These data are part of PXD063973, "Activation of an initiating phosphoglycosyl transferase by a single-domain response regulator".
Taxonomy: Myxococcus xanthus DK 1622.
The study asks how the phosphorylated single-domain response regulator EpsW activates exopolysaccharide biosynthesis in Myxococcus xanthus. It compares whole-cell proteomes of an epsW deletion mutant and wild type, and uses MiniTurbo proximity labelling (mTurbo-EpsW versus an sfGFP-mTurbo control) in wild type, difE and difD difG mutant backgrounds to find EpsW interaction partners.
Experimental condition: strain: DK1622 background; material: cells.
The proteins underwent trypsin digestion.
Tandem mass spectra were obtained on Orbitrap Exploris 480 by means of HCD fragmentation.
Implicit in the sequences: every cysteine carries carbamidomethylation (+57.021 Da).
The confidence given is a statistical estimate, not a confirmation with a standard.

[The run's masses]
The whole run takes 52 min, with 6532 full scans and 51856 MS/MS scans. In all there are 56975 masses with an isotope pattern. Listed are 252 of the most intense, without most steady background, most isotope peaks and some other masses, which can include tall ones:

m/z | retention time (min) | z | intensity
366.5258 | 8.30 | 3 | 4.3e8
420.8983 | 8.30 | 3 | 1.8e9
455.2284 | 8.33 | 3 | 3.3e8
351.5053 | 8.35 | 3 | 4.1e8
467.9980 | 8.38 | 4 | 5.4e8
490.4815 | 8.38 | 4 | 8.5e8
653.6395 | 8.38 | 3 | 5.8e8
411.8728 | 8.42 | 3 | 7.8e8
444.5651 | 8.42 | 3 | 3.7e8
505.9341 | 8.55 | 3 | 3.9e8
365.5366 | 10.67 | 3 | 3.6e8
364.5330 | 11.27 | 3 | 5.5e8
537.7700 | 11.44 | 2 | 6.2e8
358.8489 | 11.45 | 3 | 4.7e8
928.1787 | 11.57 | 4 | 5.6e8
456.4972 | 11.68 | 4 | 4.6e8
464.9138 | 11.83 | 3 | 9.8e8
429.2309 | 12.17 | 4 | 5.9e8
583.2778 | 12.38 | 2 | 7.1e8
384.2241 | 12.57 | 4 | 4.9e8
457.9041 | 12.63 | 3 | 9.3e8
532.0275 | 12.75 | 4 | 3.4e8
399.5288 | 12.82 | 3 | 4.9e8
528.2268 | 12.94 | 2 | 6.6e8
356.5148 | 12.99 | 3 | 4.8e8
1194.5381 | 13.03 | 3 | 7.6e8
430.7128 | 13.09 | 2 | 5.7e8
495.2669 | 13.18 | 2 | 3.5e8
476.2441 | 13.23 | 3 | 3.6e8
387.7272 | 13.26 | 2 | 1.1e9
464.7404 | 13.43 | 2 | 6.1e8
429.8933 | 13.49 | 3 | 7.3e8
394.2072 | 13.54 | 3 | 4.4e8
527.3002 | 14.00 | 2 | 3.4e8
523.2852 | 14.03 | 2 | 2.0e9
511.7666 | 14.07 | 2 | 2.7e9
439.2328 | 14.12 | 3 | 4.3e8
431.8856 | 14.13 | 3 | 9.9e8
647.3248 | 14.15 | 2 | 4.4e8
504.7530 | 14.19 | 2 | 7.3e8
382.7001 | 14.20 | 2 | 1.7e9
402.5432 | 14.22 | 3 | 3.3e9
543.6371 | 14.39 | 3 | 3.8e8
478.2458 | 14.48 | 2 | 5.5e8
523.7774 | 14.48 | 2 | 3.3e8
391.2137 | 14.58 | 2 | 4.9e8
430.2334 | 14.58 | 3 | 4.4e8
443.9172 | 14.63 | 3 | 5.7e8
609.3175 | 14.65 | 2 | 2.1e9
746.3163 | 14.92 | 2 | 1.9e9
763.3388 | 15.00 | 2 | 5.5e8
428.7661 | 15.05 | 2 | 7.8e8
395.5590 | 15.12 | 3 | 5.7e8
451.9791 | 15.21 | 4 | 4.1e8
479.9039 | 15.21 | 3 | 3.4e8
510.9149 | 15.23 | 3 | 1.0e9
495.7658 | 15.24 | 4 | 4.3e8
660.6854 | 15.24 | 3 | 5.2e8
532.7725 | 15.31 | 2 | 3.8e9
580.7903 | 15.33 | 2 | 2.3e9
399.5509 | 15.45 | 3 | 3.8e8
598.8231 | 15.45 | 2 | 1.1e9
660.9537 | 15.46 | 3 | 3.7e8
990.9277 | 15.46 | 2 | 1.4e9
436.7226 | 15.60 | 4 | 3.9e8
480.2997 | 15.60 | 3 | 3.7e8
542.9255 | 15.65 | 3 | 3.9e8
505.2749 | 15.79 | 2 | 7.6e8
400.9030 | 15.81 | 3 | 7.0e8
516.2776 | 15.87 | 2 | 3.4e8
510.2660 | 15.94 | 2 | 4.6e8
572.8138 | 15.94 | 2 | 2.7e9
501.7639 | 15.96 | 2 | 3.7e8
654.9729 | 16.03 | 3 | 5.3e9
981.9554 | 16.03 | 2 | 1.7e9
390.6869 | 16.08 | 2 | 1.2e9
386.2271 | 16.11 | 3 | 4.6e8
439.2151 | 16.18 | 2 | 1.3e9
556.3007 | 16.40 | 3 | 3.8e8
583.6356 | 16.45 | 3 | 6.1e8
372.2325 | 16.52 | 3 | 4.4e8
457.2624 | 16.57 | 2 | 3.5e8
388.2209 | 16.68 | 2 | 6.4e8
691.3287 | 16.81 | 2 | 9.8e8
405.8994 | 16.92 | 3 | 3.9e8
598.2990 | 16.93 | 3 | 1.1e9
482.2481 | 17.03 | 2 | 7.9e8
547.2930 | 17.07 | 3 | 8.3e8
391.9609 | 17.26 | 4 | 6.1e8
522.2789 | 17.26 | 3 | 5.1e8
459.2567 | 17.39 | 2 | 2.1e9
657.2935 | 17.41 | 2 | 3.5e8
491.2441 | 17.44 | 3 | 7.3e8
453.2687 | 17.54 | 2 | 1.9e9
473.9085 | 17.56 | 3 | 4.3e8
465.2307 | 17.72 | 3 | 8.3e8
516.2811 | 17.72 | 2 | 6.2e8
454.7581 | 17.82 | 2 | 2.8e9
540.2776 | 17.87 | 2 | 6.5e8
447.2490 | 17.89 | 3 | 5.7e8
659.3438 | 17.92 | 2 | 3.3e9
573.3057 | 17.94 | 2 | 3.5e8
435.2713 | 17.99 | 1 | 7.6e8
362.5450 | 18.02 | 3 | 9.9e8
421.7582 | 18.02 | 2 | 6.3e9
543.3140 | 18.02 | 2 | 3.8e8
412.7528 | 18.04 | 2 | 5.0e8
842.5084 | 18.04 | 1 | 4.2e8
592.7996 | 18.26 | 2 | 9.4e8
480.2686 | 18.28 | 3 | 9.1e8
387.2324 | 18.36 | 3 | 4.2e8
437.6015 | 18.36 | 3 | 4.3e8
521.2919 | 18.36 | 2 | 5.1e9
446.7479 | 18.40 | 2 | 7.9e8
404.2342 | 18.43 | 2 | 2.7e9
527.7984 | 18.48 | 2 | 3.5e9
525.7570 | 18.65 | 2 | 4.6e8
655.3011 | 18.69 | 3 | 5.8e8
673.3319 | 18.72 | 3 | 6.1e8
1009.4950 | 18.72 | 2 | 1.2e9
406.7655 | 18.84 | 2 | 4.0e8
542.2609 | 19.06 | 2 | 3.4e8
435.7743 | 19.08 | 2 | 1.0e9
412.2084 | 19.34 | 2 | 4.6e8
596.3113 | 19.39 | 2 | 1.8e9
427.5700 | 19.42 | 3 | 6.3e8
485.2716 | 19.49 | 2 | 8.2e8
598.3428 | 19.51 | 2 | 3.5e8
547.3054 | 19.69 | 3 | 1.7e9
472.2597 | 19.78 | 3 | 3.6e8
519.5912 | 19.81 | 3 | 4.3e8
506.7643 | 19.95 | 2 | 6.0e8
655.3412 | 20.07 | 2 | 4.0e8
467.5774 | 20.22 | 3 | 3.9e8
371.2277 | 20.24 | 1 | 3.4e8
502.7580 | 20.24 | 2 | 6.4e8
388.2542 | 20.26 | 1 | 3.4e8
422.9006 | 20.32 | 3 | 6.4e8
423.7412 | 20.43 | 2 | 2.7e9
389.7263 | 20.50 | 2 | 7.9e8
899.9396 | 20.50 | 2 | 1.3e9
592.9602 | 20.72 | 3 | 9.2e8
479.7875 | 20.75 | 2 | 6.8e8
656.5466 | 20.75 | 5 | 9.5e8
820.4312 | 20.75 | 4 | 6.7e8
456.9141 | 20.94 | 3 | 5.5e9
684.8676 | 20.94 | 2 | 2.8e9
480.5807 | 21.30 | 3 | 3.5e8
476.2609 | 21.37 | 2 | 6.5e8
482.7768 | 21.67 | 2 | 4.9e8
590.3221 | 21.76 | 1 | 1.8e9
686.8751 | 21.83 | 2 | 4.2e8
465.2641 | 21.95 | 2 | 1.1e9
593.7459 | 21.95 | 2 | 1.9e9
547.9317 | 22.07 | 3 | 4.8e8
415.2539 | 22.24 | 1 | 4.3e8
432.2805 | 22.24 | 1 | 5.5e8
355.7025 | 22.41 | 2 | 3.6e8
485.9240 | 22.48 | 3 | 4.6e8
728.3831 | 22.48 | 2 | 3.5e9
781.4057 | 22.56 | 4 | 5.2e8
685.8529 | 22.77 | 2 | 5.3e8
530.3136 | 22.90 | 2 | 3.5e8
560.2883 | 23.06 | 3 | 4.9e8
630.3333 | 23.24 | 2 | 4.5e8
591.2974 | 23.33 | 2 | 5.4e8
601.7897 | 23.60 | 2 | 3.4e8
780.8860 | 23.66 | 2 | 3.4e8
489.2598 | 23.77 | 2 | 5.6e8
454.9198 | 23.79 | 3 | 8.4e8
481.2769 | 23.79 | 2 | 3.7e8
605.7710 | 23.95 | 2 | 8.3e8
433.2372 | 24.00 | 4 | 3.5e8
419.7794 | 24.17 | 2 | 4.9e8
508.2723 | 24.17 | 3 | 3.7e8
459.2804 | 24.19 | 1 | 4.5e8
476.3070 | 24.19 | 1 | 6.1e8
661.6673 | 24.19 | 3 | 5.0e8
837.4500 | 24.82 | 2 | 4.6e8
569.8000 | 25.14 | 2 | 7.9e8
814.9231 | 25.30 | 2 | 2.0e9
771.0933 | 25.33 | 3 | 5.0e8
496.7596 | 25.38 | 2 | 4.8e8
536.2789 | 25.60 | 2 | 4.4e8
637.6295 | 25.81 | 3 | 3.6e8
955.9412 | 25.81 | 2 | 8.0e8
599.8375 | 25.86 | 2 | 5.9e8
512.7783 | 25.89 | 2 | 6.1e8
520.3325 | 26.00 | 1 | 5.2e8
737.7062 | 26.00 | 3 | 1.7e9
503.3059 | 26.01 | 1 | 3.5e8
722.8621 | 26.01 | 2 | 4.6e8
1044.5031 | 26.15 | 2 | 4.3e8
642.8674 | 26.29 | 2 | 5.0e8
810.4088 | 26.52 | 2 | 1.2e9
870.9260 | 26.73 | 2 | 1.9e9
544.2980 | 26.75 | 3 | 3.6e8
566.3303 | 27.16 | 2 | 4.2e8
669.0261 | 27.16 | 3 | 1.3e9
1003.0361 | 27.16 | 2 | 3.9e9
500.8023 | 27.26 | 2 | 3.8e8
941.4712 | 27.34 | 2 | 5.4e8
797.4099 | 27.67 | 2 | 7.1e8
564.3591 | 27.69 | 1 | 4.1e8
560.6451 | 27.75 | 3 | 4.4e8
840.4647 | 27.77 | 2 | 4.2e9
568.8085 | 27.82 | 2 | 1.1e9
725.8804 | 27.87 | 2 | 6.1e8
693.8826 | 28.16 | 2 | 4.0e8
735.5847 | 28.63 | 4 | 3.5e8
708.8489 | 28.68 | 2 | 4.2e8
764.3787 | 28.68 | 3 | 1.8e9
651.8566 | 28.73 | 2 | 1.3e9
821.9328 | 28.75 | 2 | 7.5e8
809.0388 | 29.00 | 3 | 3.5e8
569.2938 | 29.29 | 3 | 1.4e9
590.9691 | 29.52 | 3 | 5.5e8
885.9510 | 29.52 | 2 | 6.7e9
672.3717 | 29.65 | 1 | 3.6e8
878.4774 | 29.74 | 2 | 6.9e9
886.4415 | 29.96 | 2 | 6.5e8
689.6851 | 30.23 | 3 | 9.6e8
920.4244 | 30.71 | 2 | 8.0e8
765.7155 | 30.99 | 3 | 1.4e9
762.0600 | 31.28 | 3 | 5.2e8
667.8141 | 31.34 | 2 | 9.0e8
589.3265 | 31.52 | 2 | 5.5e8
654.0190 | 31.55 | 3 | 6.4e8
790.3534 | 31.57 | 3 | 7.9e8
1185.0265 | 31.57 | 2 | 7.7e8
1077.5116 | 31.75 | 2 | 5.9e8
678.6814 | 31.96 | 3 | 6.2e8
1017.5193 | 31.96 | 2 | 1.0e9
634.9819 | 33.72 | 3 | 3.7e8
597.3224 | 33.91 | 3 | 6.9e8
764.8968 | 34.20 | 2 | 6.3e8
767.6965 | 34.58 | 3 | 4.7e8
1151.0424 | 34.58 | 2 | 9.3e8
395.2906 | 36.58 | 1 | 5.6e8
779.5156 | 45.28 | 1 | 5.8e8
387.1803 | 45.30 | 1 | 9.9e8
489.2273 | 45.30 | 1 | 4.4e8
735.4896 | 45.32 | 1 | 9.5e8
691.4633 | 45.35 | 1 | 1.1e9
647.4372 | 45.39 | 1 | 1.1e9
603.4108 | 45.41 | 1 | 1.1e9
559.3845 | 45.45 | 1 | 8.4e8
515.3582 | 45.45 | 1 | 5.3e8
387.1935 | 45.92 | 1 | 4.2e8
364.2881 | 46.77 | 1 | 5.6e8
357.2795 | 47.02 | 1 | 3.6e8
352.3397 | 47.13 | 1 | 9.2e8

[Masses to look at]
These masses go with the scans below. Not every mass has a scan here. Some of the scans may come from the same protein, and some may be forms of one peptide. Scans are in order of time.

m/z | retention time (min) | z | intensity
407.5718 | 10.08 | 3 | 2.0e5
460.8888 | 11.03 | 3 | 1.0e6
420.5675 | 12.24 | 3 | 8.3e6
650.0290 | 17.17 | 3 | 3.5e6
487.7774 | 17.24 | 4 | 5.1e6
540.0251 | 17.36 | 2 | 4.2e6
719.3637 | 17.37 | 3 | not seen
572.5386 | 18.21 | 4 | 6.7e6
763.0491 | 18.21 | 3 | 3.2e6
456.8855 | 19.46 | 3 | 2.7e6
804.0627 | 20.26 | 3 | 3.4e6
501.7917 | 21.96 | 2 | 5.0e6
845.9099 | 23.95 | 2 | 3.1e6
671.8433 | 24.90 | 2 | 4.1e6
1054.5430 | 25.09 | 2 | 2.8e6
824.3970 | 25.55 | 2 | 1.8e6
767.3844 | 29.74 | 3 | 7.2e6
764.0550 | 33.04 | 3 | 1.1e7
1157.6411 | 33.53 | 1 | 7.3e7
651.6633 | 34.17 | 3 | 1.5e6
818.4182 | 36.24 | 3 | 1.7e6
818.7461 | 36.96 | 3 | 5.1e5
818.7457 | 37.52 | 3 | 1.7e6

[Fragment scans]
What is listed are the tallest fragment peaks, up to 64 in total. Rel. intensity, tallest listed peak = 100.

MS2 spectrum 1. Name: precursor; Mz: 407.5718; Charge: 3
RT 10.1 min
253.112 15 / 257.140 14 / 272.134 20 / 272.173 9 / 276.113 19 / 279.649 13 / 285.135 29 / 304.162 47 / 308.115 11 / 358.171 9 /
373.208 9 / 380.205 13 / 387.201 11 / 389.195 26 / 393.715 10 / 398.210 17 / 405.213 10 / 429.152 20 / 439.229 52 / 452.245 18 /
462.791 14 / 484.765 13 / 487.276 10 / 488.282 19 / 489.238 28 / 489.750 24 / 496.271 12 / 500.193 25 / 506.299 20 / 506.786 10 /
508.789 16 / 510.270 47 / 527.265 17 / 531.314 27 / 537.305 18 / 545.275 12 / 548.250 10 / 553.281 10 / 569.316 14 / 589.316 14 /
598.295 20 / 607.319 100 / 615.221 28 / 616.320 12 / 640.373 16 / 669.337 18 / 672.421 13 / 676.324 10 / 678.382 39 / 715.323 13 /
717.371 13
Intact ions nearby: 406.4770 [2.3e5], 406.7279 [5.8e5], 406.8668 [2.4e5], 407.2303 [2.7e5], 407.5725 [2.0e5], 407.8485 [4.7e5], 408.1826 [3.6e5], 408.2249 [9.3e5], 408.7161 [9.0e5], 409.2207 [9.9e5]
Ranking: unidentified
A peptide near this m/z would explain some peaks: GHSM(ox)ADPATYR (3+, m/z 407.85): 429.15 b4; 439.23 y3; 500.19 b5; 510.27 y4; 607.32 y5; 615.22 b6

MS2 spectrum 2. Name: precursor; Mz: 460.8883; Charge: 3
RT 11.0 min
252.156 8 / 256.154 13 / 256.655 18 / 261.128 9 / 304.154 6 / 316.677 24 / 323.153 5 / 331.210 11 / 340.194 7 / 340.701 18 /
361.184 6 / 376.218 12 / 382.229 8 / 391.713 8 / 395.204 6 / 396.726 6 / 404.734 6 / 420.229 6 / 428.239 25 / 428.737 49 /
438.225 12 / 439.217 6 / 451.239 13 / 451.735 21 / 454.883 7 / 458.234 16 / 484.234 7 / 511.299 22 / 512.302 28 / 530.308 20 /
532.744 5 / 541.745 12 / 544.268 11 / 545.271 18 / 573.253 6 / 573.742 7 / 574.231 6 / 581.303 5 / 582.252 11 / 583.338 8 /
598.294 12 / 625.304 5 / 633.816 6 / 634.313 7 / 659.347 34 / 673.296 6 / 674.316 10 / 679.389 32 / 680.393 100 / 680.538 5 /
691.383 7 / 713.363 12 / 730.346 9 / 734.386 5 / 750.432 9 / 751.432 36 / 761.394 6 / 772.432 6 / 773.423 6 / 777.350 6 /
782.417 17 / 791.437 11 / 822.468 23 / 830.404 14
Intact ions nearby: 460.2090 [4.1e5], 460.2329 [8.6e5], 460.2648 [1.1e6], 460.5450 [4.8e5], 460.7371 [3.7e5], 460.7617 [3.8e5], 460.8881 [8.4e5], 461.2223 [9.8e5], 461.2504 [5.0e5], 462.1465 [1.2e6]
Ranking: {"NAIDHGVESPDAR": "90%"}
From: histidine kinase (cheA, Q1D353)
Ion assignments: 545.27 y5; 458.23 y4; 830.40 y8; 598.29 y11 2+; 541.75 y10 2+; 674.32 y6; 454.88 precursor-H2O 3+; 634.31 y12 2+ isotope; 484.23 y9 2+; 361.18 y3; 633.82 y12 2+; 532.74 y10-H2O 2+; 625.30 y12-NH3 2+

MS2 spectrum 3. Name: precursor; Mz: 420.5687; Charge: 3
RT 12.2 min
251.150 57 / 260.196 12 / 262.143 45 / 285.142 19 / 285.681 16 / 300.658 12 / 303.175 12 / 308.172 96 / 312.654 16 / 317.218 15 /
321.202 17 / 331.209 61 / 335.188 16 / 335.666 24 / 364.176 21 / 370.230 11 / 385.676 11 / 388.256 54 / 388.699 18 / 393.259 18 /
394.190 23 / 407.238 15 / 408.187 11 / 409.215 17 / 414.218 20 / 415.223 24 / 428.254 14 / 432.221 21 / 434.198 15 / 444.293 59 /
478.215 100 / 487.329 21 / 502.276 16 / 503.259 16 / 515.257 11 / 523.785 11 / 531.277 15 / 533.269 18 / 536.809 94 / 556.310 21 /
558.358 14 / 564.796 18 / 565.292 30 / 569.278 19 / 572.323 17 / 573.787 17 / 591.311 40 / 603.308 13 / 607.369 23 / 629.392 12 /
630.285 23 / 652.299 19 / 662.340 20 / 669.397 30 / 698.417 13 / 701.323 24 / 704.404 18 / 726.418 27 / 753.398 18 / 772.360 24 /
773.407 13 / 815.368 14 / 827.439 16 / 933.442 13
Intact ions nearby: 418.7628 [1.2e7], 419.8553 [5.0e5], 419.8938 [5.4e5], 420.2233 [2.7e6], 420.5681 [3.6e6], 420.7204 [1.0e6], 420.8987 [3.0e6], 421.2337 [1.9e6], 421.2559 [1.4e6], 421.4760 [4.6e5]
Ranking: {"DAGRTEAAVAAVK at M+1": "90%"}
From: Oxidoreductase, short chain dehydrogenase/reductase family (MXAN_0865, Q1DDZ7)
Ion assignments: 536.81 y11 2+; 388.26 y4; 701.32 b7; 772.36 b8; 630.29 b6; 487.33 y5; 572.32 y12 2+; 317.22 y3; 558.36 y6; 629.39 y7

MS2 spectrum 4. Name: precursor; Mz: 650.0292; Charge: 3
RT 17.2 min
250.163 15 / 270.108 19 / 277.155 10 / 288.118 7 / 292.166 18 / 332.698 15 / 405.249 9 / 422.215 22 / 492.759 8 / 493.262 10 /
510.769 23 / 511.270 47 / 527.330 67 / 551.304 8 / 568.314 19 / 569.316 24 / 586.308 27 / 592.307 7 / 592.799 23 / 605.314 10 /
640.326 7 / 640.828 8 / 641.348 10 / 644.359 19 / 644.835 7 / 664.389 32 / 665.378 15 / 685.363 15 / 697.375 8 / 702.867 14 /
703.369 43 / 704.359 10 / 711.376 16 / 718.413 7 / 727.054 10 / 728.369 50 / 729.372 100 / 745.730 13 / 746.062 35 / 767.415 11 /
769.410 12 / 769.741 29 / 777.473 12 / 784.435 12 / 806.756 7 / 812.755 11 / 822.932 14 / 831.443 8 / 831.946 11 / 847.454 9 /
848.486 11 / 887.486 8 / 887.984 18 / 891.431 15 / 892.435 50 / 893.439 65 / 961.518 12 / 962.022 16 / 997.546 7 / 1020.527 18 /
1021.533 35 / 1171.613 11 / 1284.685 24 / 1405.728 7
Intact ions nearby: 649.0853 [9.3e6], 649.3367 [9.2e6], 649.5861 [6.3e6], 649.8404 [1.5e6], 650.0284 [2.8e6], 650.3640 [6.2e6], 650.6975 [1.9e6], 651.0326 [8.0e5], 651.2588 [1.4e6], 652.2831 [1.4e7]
Ranking: {"RLEGTQVTTNALHPGVVR": "90%"}
From: Oxidoreductase, short chain dehydrogenase/reductase family (MXAN_0865, Q1DDZ7)
Ion assignments: 527.33 y5; 664.39 y6; 586.31 b11 2+; 1284.69 b12; 270.11 int EGT-H2O; 644.36 precursor-NH3 3+; 887.98 y17-NH3 2+; 711.38 b13 2+; 685.36 b6; 332.70 y6 2+; 702.87 b13-NH3 2+; 784.44 b7; 777.47 y7; 1171.61 b11; 887.49 b17 2+; 288.12 int EGT

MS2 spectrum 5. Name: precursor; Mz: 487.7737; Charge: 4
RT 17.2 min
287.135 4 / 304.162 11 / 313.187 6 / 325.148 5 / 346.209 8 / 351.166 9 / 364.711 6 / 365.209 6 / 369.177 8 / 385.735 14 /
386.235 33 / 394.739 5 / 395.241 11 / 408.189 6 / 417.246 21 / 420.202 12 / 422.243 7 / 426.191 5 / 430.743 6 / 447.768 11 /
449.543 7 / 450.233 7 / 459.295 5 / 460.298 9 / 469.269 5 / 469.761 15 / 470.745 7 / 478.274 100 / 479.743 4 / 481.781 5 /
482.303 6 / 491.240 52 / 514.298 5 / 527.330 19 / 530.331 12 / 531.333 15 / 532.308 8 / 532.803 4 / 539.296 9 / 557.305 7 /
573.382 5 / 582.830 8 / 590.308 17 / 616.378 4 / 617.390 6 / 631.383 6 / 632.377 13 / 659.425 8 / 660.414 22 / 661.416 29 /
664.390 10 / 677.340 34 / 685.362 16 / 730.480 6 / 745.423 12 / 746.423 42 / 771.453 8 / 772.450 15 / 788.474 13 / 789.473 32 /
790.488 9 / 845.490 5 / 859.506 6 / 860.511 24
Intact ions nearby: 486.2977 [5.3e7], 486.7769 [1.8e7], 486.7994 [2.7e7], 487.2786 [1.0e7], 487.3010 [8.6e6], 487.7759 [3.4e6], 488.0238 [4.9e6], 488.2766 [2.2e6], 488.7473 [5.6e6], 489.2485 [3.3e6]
The same neutral mass as scan 4, at another charge and at about the same time. Recurring here: scan 4's b6, y5 and y6.
Ranking: {"RLEGTQVTTNALHPGVVR": "90%"}
From: Oxidoreductase, short chain dehydrogenase/reductase family (MXAN_0865, Q1DDZ7)
Ion assignments: 527.33 y5; 685.36 b6; 664.39 y6; 539.30 b5-H2O; 532.31 y10 2+; 582.83 y11 2+; 557.31 b5; 481.78 y9 2+

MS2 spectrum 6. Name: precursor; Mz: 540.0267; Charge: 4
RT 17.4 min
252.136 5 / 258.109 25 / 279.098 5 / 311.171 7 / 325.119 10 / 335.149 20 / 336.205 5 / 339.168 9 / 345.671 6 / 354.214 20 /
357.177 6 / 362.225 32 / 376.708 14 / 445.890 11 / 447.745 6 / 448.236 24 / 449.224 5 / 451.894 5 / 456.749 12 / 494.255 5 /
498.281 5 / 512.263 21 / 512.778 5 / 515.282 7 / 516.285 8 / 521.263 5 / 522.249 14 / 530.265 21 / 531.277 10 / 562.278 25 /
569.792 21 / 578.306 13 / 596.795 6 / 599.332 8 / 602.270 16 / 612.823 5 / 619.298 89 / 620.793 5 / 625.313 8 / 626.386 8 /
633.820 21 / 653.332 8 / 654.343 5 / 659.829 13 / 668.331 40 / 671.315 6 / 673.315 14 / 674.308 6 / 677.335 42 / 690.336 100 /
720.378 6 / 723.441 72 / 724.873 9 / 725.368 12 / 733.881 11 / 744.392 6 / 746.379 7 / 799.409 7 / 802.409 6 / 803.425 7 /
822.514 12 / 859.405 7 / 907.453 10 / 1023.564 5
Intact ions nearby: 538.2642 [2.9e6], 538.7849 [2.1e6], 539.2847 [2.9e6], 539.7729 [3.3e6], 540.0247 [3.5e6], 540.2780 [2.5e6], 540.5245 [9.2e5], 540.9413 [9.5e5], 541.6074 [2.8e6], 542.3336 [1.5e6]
Ranking: {"KPQPSDKEIDQSLAGNLCR at M+1": "99%"}
From: Isoquinoline 1-oxidoreductase, alpha subunit (iorA, Q1D2Y2)
Ion assignments: 690.34 y6; 619.30 y5; 677.34 b12 2+; 668.33 b12-H2O 2+; 562.28 y4; 448.24 y3; 633.82 b11 2+; 569.79 b10 2+; 335.15 y2; 354.21 b3; 602.27 y5-NH3; 673.32 y6-NH3; 725.37 b13-NH3 2+; 733.88 b13 2+; 724.87 b13-H2O 2+; 653.33 b6; 625.31 b11-NH3 2+; 803.43 y7; 357.18 int IDQ; 345.67 y6 2+; 1023.56 b9; 451.89 b12 3+; 336.21 b3-H2O

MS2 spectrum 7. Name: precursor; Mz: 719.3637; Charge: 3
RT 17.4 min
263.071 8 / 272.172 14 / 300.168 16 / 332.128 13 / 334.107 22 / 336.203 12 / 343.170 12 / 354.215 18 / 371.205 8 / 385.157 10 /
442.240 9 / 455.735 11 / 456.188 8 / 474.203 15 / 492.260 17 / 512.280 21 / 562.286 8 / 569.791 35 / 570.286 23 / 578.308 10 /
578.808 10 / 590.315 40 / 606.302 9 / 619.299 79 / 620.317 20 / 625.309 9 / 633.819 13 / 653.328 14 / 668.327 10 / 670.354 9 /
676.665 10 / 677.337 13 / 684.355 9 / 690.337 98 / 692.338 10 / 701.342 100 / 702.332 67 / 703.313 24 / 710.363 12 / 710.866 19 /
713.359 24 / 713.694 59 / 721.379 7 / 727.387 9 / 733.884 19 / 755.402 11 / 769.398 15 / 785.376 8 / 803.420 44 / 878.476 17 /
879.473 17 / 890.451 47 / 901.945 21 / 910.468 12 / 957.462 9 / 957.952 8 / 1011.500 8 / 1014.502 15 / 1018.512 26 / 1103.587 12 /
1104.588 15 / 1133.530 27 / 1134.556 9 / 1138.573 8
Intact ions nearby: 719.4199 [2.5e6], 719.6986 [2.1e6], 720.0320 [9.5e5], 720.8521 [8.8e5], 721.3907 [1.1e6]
Ranking: {"KPQPSDKEIDQSLAGNLCR": "99%"}
From: Isoquinoline 1-oxidoreductase, alpha subunit (iorA, Q1D2Y2)
Ion assignments: 690.34 y6; 619.30 y5; 713.69 precursor-NH3 3+; 890.45 y8; 803.42 y7; 569.79 b10 2+; 1133.53 y10; 1018.51 y9; 713.36 precursor-H2O 3+; 512.28 b9 2+; 901.95 y16 2+; 733.88 b13 2+; 354.22 b3; 769.40 b14 2+; 1014.50 y18 2+; 653.33 b6; 633.82 b11 2+; 677.34 b12 2+; 910.47 b8; 336.20 b3-H2O; 455.74 b8 2+; 668.33 b12-H2O 2+; 676.67 y18 3+; 957.46 y17-NH3 2+; 625.31 b11-NH3 2+; 562.29 y4; 1138.57 b10

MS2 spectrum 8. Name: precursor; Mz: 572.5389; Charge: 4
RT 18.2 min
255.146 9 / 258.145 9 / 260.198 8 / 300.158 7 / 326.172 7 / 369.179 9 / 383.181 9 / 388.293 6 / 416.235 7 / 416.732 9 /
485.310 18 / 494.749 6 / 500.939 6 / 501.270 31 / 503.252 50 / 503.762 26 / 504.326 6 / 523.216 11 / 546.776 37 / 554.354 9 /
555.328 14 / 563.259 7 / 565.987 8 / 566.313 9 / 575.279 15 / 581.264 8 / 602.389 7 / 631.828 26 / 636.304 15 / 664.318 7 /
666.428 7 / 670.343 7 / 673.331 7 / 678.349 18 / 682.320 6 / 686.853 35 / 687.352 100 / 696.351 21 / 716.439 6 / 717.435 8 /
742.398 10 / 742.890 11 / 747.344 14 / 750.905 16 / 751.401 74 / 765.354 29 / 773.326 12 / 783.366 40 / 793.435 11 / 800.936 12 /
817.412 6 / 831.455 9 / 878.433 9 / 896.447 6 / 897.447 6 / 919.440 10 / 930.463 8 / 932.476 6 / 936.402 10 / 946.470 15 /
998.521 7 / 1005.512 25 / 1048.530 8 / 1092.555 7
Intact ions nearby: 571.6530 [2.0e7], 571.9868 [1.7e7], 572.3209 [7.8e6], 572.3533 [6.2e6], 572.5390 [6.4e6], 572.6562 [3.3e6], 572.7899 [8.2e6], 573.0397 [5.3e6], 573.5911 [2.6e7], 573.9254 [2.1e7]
Ranking: {"AEGHSVTTIEGLSPDGNHPLQK": "90%"}
From: Isoquinoline 1-oxidoreductase, alpha subunit (iorA, Q1D2Y2)
Ion assignments: 687.35 y13-H2O 2+; 783.37 b8; 546.78 y10 2+; 765.35 b8-H2O; 631.83 y12 2+; 1005.51 y9; 696.35 y13 2+; 485.31 y4; 793.44 y7; 383.18 b8-H2O 2+; 878.43 b9-H2O; 258.15 y2-NH3; 581.26 b6; 563.26 b6-H2O; 1092.56 y10; 300.16 int IEG; 897.45 b9 isotope; 896.45 b9; 682.32 b7; 494.75 y9-NH3 2+

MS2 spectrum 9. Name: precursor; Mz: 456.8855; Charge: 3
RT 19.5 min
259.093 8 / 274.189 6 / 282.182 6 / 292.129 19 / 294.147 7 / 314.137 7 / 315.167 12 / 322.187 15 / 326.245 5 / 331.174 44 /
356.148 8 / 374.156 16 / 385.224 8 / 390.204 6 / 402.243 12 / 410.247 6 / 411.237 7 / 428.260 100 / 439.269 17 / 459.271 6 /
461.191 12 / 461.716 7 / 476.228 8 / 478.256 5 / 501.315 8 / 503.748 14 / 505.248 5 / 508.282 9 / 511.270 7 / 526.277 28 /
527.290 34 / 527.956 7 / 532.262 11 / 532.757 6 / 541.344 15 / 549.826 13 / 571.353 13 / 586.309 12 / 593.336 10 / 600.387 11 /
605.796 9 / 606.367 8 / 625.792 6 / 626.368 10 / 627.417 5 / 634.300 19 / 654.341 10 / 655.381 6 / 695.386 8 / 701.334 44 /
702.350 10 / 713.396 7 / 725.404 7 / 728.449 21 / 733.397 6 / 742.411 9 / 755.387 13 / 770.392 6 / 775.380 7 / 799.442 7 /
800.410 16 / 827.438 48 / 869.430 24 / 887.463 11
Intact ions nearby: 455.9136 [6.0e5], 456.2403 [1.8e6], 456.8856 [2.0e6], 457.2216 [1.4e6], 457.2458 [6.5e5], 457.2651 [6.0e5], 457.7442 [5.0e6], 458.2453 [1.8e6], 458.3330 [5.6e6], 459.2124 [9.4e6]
Ranking: {"TGFGHNTQGFFR": "99%"}
From: Oxidoreductase, short chain dehydrogenase/reductase family (MXAN_0865, Q1DDZ7)
Ion assignments: 526.28 y4; 869.43 y7; 634.30 y11 2+; 322.19 y2; 503.75 y8 2+; 755.39 y6; 532.26 y9 2+; 654.34 y5; 605.80 y10 2+; 625.79 y11-NH3 2+
Probable second peptide in the scan: ARDALVSNIPVGR (3+, m/z 456.60): 541.34 y5; 626.37 b6; 713.40 b7; 827.44 b8

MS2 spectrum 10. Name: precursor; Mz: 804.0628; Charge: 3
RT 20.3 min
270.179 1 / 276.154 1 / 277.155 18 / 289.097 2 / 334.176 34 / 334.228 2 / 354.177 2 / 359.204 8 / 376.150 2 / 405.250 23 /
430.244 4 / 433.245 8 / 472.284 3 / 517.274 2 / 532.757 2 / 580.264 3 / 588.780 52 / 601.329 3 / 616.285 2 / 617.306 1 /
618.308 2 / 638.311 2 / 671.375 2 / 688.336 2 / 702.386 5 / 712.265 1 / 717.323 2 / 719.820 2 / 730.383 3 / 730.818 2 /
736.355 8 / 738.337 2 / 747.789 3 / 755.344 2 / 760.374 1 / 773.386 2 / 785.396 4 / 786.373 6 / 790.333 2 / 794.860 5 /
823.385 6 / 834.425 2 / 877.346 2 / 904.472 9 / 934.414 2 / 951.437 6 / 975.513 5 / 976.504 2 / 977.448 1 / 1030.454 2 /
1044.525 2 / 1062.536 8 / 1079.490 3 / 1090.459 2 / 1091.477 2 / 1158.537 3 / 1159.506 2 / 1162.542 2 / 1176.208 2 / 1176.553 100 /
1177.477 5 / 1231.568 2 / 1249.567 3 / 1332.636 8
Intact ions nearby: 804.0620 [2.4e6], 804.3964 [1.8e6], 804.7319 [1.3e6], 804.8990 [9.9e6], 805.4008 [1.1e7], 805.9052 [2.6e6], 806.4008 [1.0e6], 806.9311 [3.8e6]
Ranking: {"GGAPYDTSKDVASVSATTTEIPSR": "90%"}
From: DUF2911 domain-containing protein (MXAN_6196, Q1CZ46)
Ion assignments: 904.47 y8; 1062.54 y10; 359.20 y3; 702.39 y6; 975.51 y9; 601.33 y5; 1249.57 b13; 472.28 y4; 1044.53 y10-H2O; 616.29 b13-H2O 2+; 1162.54 b12; 1231.57 b13-H2O
Probable second peptide in the scan: YLGVPQQSPEAYEK (2+, m/z 804.90): 276.15 y2; 277.16 b2; 334.18 b3; 433.25 b4; 736.36 y6; 823.39 y7; 951.44 y8; 1176.55 y10; 1332.64 y12

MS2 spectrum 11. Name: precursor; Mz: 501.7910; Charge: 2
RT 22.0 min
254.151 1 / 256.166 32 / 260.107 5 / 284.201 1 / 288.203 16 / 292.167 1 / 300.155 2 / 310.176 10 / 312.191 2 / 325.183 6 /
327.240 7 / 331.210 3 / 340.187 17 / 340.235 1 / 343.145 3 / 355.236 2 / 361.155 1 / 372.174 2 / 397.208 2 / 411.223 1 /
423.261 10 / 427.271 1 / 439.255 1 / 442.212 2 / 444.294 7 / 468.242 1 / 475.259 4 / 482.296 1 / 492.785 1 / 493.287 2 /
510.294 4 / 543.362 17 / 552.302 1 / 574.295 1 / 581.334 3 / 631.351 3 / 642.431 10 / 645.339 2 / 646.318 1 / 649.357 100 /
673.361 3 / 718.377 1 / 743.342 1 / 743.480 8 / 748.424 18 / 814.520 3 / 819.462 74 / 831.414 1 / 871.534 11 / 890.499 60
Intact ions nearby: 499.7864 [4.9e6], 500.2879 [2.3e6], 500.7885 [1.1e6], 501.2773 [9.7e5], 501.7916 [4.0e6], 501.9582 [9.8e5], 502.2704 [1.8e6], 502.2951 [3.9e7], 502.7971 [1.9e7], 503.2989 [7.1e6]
Ranking: {"MGATVVLVGR": "99%"}
From: Oxidoreductase, short chain dehydrogenase/reductase family (MXAN_0865, Q1DDZ7)
Ion assignments: 543.36 y5; 871.53 y9; 642.43 y6; 743.48 y7; 444.29 y4; 260.11 b3; 331.21 y3; 814.52 y8; 343.15 b4-H2O; 442.21 b5-H2O; 493.29 precursor-H2O 2+ isotope; 492.79 precursor-H2O 2+; 361.16 b4; 427.27 y4-NH3
Probable second peptide in the scan: IAAVPEIYK (2+, m/z 502.30): 256.17 b3; 310.18 y2; 355.24 b4; 423.26 y3; 552.30 y4; 581.33 b6; 649.36 y5; 748.42 y6; 819.46 y7; 890.50 y8

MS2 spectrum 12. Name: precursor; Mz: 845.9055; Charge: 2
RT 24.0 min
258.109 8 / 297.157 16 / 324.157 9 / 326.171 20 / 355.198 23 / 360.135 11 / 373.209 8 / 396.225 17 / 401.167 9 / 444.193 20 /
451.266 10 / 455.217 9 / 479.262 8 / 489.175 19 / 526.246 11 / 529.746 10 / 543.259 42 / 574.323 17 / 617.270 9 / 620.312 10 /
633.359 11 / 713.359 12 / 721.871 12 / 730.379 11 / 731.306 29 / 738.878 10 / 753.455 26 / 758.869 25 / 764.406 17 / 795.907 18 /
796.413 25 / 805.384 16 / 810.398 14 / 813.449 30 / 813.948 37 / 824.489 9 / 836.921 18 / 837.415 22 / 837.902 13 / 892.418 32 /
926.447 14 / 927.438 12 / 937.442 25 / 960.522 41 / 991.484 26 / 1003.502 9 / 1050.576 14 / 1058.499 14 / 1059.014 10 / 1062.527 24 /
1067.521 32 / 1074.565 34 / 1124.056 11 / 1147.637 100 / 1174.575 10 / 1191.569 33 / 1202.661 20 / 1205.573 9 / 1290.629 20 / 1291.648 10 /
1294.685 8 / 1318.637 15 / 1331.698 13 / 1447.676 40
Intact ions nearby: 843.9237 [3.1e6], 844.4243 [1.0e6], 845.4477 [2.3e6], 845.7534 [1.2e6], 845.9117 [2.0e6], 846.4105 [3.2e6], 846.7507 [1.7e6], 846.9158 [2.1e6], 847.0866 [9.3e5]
Ranking: {"SSPEVEAVSGQYFYK": "99%"}
From: Oxidoreductase, short chain dehydrogenase/reductase family (MXAN_0865, Q1DDZ7)
Ion assignments: 1191.57 y10; 892.42 y7; 991.48 y8; 758.87 y13 2+; 1062.53 y9; 1290.63 y11; 805.38 y6; 620.31 y4; 401.17 b4

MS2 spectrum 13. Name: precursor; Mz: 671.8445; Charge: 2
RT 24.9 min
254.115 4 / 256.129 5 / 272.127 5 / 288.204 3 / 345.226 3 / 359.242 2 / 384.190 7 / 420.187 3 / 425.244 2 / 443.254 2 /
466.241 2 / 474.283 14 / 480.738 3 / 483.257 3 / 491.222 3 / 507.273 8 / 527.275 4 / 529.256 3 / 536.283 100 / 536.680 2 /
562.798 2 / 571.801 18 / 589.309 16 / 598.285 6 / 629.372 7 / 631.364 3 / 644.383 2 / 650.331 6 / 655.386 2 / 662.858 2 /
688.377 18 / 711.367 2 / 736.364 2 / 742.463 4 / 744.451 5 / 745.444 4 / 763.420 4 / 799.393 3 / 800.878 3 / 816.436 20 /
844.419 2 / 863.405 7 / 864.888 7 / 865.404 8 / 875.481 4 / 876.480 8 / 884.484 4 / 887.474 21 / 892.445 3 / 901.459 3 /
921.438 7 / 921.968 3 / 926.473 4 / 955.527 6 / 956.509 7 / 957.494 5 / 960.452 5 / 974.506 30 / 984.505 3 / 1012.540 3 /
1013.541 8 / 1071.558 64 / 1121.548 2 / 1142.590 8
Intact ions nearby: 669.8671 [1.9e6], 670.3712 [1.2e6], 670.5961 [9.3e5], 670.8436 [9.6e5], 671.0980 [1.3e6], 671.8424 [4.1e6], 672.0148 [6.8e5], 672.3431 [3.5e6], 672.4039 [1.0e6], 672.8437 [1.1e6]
Ranking: {"EAAPSAQVDWLR": "90%"}
From: Oxidoreductase, short chain dehydrogenase/reductase family (MXAN_0865, Q1DDZ7)
Ion assignments: 536.28 y9 2+; 1071.56 y9; 974.51 y8; 887.47 y7; 816.44 y6; 688.38 y5; 571.80 y10 2+; 589.31 y4; 474.28 y3; 1142.59 y10; 384.19 int PSAQ; 598.29 int PSAQVD; 272.13 b3; 256.13 int APS; 527.28 y9-H2O 2+; 254.12 b3-H2O; 483.26 int PSAQV; 288.20 y2; 736.36 b8-H2O; 562.80 y10-H2O 2+

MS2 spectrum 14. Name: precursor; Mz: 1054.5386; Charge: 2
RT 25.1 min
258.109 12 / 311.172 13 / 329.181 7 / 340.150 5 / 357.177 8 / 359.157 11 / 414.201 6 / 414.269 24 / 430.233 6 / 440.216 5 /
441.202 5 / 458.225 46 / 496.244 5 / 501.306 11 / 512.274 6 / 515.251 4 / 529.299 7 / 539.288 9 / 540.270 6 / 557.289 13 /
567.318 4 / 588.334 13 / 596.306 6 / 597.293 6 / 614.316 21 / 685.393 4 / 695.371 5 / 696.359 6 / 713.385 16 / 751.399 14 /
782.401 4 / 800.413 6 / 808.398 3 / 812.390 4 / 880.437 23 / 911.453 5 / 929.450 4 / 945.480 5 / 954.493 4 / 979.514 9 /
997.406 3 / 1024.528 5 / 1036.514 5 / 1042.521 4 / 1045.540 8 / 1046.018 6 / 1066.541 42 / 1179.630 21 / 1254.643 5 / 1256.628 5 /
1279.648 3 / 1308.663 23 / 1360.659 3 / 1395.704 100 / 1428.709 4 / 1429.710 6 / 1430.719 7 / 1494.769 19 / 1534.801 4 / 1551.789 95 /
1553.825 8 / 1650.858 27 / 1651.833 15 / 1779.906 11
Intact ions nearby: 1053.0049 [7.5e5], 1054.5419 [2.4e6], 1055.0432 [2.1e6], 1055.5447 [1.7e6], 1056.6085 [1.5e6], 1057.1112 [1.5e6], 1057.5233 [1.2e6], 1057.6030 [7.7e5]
Ranking: {"VTQEVGVSEISVEYSSPAVK": "99%"}
From: DUF2911 domain-containing protein (MXAN_6196, Q1CZ46)
Ion assignments: 1395.70 y13; 1551.79 y15; 458.23 b4; 1066.54 y10; 1650.86 y16; 414.27 y4; 1308.66 y12; 880.44 y8; 614.32 b6; 1179.63 y11; 1494.77 y14; 713.39 b7; 751.40 y7; 557.29 b5; 311.17 b3-H2O; 588.33 y6; 258.11 int QE; 359.16 int TQE; 501.31 y5; 1779.91 y17; 539.29 b5-H2O; 979.51 y9; 357.18 int QEV; 1045.54 precursor-H2O 2+; 529.30 a5; 329.18 b3; 1046.02 precursor-NH3 2+; 430.23 a4; 597.29 b6-NH3; 540.27 b5-NH3; 696.36 b7-NH3; 414.20 int QEVG; 800.41 b8; 596.31 b6-H2O; 911.45 b9-H2O; 695.37 b7-H2O; 440.22 b4-H2O; 1024.53 b10-H2O; 945.48 y18-H2O 2+; 441.20 b4-NH3; 685.39 a7; 782.40 b8-H2O; 1042.52 b10; 929.45 b9; 954.49 y18 2+

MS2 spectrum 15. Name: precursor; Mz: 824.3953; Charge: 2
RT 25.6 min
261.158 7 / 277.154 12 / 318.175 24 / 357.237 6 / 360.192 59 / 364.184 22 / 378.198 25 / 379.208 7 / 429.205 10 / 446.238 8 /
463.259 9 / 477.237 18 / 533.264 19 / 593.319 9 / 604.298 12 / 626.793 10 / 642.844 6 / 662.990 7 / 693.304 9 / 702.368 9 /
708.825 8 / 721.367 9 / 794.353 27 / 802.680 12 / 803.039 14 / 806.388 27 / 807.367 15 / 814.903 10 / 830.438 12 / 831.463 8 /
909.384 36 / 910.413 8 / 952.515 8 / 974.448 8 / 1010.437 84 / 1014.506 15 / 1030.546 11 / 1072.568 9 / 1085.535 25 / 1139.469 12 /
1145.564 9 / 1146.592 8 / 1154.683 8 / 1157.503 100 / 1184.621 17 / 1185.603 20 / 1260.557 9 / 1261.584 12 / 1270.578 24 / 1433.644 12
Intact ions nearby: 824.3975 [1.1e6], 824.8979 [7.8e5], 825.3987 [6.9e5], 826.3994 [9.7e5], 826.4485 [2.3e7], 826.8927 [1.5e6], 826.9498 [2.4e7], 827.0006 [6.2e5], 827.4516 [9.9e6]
Ranking: {"LTYLFTDTTDNSTR": "99%"}
From: DUF2911 domain-containing protein (MXAN_6196, Q1CZ46)
Ion assignments: 1157.50 y10; 1010.44 y9; 360.19 b3-H2O; 909.38 y8; 794.35 y7; 378.20 b3; 1270.58 y11; 477.24 y4; 277.15 int YL; 1433.64 y12; 1139.47 y10-H2O; 626.79 y11-H2O 2+; 693.30 y6; 261.16 int LF

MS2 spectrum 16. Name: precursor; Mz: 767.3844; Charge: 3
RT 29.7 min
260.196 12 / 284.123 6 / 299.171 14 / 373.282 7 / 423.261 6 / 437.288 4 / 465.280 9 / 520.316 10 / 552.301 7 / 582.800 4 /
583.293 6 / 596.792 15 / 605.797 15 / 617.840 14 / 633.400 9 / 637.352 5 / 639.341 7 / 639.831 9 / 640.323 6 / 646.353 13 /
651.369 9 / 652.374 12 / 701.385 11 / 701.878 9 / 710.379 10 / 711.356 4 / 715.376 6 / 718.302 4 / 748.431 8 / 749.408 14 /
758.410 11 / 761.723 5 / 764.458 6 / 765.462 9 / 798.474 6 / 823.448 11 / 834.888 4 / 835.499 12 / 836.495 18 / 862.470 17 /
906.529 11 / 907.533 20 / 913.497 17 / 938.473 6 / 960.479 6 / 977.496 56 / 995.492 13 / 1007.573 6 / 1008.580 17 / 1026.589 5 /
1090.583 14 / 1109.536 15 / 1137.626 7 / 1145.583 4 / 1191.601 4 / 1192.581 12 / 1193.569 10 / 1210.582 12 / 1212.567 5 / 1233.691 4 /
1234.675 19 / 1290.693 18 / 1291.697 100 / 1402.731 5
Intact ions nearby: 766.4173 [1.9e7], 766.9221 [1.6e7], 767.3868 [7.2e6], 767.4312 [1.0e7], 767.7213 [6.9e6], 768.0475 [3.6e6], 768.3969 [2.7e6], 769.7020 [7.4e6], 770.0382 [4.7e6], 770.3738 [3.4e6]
Ranking: no peptide assigned
A peptide near this m/z would explain some peaks: LQGPETAAIVEYIK (2+, m/z 766.42): 260.20 y2; 299.17 b3; 423.26 y3; 552.30 y4; 651.37 y5; 764.46 y6; 906.53 y8; 1007.57 y9; 1290.69 y12

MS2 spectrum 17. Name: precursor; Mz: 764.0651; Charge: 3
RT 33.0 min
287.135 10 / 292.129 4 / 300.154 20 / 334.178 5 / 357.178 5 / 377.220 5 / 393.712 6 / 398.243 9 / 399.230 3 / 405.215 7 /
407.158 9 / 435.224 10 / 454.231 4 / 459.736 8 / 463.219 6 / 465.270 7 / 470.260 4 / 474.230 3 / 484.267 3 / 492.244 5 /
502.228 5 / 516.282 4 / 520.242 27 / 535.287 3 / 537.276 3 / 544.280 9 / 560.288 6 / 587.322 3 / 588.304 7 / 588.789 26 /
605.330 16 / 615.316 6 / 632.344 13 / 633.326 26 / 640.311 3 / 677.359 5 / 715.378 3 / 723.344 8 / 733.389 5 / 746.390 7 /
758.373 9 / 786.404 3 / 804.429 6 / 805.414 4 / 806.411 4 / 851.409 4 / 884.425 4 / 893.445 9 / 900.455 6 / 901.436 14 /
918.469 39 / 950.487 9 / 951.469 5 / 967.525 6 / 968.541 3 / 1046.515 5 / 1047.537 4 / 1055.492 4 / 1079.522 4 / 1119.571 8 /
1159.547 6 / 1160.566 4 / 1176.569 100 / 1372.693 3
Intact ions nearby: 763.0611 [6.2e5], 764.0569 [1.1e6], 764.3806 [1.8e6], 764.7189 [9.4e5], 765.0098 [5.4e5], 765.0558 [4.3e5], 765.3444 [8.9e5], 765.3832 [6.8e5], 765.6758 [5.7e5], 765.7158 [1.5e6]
Ranking: {"FVRTTDSAHRHPVAPNSLER": "40%"}
From: Transposase (BHS09_17775, A0AAE6KSV1), if the peptide is right
Ion assignments: 605.33 b5; 287.14 y2-NH3; 758.37 precursor-NH3 3+; 1119.57 y10; 588.30 b5-NH3; 560.29 y10 2+; 393.71 y7 2+; 733.39 y13-H2O 2+; 587.32 b5-H2O; 786.40 y7; 399.23 y3-H2O; 715.38 y6

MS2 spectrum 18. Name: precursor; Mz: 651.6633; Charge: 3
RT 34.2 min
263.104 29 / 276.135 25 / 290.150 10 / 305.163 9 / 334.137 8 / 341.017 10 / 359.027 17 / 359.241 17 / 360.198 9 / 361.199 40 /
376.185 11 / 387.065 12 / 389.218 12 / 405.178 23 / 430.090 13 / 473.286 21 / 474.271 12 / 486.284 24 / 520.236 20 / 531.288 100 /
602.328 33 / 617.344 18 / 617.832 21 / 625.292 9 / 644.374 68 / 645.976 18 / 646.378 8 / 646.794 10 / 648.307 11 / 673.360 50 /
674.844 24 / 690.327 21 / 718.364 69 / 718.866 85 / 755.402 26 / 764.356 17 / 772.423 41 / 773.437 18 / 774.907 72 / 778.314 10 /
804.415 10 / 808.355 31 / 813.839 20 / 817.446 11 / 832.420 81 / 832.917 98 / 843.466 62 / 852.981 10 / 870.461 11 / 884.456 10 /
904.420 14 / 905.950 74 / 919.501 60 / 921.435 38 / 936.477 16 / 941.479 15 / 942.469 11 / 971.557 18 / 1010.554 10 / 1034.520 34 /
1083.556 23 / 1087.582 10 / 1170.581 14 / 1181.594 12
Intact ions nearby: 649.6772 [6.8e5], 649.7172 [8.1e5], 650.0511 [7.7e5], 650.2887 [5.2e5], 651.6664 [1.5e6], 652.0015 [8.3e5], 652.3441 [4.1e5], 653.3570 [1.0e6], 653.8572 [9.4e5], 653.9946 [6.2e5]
Ranking: {"AAFDLSDFDKGLAELNAR": "99%"}
From: histidine kinase (cheA, Q1D353)
Ion assignments: 832.92 y15 2+ isotope; 718.87 y13 2+ isotope; 832.42 y15 2+; 905.95 y16 2+; 774.91 y14 2+; 718.36 y13 2+; 843.47 y8; 673.36 y6; 602.33 y5; 674.84 y12 2+; 486.28 y9 2+; 405.18 b4; 473.29 y4; 645.98 precursor-NH3 3+; 617.34 y11 2+; 971.56 y9; 941.48 y17 2+; 376.19 int FDL; 290.15 b3; 360.20 y3; 334.14 int AFD
Probable second peptide in the scan: AKESYNDLIFQLGDLAR (3+, m/z 651.67): 359.24 y3; 474.27 y4; 531.29 y5; 644.37 y6; 919.50 y8; 921.44 b8; 1034.52 b9

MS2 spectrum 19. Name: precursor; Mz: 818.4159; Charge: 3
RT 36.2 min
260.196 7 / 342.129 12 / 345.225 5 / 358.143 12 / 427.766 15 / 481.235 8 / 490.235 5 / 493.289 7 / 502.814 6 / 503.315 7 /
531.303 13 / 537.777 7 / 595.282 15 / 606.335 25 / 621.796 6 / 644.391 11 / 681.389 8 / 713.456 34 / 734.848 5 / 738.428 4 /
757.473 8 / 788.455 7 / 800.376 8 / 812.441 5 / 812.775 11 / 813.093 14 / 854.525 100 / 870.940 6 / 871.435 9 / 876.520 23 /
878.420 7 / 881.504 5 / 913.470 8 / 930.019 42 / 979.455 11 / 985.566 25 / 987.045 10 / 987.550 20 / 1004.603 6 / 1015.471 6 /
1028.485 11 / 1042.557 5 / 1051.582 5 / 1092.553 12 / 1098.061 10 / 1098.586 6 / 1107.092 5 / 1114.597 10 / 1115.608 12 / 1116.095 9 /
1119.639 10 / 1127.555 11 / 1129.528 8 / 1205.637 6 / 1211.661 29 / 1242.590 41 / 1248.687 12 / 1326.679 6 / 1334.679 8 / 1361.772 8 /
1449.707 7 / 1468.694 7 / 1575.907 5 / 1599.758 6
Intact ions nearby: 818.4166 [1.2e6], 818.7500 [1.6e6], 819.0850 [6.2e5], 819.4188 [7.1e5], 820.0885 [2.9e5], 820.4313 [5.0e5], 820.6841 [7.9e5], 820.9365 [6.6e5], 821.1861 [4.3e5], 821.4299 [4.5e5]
Ranking: {"INGEEKELDVDPEMPLLWAVR": "99%"}
From: Isoquinoline 1-oxidoreductase, alpha subunit (iorA, Q1D2Y2)
Ion assignments: 854.53 y7; 1242.59 b11; 1211.66 y10; 606.34 y10 2+; 985.57 y8; 427.77 y7 2+; 531.30 y4; 1115.61 y9 isotope; 342.13 int DPE; 358.14 int PEM; 644.39 y5; 1028.49 b9; 1127.56 b10; 1114.60 y9; 800.38 b7; 757.47 y6; 913.47 b8; 493.29 y8 2+; 1468.69 b13; 621.80 b11 2+; 1326.68 y11; 734.85 b13 2+; 345.23 y3

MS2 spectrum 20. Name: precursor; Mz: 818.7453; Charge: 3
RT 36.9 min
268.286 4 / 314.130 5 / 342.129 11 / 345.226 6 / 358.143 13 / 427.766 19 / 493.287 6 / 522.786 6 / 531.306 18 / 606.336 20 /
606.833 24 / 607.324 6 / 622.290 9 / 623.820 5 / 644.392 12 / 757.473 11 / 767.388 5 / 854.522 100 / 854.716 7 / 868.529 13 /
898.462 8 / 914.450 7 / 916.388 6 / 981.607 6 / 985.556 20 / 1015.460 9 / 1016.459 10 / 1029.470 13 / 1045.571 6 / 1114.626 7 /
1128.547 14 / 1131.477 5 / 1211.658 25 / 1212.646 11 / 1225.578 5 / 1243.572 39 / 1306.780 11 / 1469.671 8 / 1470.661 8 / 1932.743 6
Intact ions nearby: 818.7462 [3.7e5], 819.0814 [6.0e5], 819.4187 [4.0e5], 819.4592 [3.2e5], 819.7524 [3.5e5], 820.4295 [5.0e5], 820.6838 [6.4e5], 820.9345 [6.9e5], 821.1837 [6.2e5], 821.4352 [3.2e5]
Against scan 19, this peptide measures about 0.99 Da heavier. The peaks in common include scan 19's y5, y6, y7, y7 2+, y8, y8 2+, y10 and y10 2+. Moved by the same mass, divided by the ion's charge: scan 19's b8 to 914.45, b9 to 1029.47, b10 to 1128.55, b11 to 1243.57, b11 2+ to 622.29.
Ranking: {"IN(deam)GEEKELDVDPEMPLLWAVR": "90%"}
From: Isoquinoline 1-oxidoreductase, alpha subunit (iorA, Q1D2Y2)
Ion assignments: 854.52 y7; 1243.57 b11; 1211.66 y10; 606.83 y10 2+ isotope; 606.34 y10 2+; 985.56 y8; 427.77 y7 2+; 531.31 y4; 1128.55 b10; 1029.47 b9; 358.14 int PEM; 644.39 y5; 342.13 int DPE; 757.47 y6; 622.29 b11 2+; 1469.67 b13; 914.45 b8; 493.29 y8 2+; 345.23 y3

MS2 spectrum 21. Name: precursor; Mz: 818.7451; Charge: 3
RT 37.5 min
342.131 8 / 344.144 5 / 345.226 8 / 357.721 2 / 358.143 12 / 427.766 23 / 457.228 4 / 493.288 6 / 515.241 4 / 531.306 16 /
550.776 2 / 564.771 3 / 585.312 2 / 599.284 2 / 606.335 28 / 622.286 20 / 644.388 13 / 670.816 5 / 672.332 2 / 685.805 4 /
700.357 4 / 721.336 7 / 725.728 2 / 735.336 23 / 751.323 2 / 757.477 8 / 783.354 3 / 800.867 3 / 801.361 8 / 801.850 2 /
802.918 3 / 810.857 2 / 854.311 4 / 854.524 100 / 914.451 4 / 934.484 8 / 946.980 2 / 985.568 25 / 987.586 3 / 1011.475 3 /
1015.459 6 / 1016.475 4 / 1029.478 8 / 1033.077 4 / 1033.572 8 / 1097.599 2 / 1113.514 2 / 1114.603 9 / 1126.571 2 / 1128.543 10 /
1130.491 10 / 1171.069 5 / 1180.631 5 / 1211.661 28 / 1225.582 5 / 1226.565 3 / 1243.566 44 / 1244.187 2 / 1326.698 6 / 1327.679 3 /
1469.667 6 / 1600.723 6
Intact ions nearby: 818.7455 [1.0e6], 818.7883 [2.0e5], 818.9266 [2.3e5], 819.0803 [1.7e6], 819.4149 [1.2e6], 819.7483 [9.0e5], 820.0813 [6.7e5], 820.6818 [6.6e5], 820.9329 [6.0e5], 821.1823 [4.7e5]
Same precursor as scan 20. The peaks in common include scan 20's y5, y6, y7, y7 2+, y8, y8 2+, y10 and y10 2+.
Ranking: {"IN(deam)GEEKELDVDPEMPLLWAVR": "95%"}
From: Isoquinoline 1-oxidoreductase, alpha subunit (iorA, Q1D2Y2)
Ion assignments: 854.52 y7; 1243.57 b11; 606.34 y10 2+; 1211.66 y10; 985.57 y8; 427.77 y7 2+; 735.34 b13 2+; 622.29 b11 2+; 531.31 y4; 644.39 y5; 358.14 int PEM; 1128.54 b10; 1114.60 y9; 757.48 y6; 801.36 b7; 345.23 y3; 1029.48 b9; 342.13 int DPE; 1469.67 b13; 493.29 y8 2+; 1600.72 b14; 1326.70 y11; 670.82 b12 2+; 1171.07 y20 2+; 914.45 b8; 515.24 b9 2+; 457.23 int ELDV; 800.87 b14 2+; 564.77 b10 2+; 1226.57 b11-NH3; 783.35 b7-H2O; 1011.48 b9-H2O; 672.33 b6; 1097.60 y9-NH3

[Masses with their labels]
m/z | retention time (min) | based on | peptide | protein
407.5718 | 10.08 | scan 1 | unknown | -
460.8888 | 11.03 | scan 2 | NAIDHGVESPDAR | cheA
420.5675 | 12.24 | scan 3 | DAGRTEAAVAAVK at M+1 | Oxidoreductase, short chain dehydrogenase/reductase family (Q1DDZ7)
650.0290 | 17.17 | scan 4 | RLEGTQVTTNALHPGVVR | Oxidoreductase, short chain dehydrogenase/reductase family (Q1DDZ7)
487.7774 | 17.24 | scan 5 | RLEGTQVTTNALHPGVVR | Oxidoreductase, short chain dehydrogenase/reductase family (Q1DDZ7)
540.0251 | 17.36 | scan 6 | KPQPSDKEIDQSLAGNLCR at M+1 | iorA
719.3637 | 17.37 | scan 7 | KPQPSDKEIDQSLAGNLCR | iorA
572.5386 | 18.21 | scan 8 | AEGHSVTTIEGLSPDGNHPLQK | iorA
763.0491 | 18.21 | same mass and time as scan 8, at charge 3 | AEGHSVTTIEGLSPDGNHPLQK | iorA
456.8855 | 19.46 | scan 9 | TGFGHNTQGFFR | Oxidoreductase, short chain dehydrogenase/reductase family (Q1DDZ7)
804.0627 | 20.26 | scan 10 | GGAPYDTSKDVASVSATTTEIPSR | DUF2911 domain-containing protein (Q1CZ46)
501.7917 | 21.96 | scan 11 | MGATVVLVGR | Oxidoreductase, short chain dehydrogenase/reductase family (Q1DDZ7)
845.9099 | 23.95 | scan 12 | SSPEVEAVSGQYFYK | Oxidoreductase, short chain dehydrogenase/reductase family (Q1DDZ7)
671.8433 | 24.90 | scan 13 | EAAPSAQVDWLR | Oxidoreductase, short chain dehydrogenase/reductase family (Q1DDZ7)
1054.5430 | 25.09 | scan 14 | VTQEVGVSEISVEYSSPAVK | DUF2911 domain-containing protein (Q1CZ46)
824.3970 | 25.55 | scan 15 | LTYLFTDTTDNSTR | DUF2911 domain-containing protein (Q1CZ46)
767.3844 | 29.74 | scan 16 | unknown | -
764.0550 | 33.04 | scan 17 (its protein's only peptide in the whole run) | FVRTTDSAHRHPVAPNSLER (only a guess) | Transposase (A0AAE6KSV1), if the peptide is right (rests on one peptide)
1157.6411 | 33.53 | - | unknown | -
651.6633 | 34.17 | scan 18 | AAFDLSDFDKGLAELNAR | cheA
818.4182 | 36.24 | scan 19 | INGEEKELDVDPEMPLLWAVR | iorA
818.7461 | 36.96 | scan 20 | IN(deam)GEEKELDVDPEMPLLWAVR | iorA
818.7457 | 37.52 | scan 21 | IN(deam)GEEKELDVDPEMPLLWAVR | iorA

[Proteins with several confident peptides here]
- Scans 2 and 18: 2 peptides of histidine kinase (cheA, Q1D353). These scans cover residues 178-195 and 590-602 of its 862 residues.
- Scans 3, 4, 5, 9, 11, 12 and 13: 6 peptides of Oxidoreductase, short chain dehydrogenase/reductase family (MXAN_0865, Q1DDZ7). These scans cover residues 26-60, 181-210 and 235-249 of its 280 residues.
- Scans 6, 7, 8, 19, 20 and 21: 3 peptides of Isoquinoline 1-oxidoreductase, alpha subunit (iorA, Q1D2Y2). These scans cover residues 7-27, 66-87 and 115-133 of its 153 residues.
- Scans 10, 14 and 15: 3 peptides of DUF2911 domain-containing protein (MXAN_6196, Q1CZ46). These scans cover residues 39-58, 125-148 and 151-164 of its 285 residues.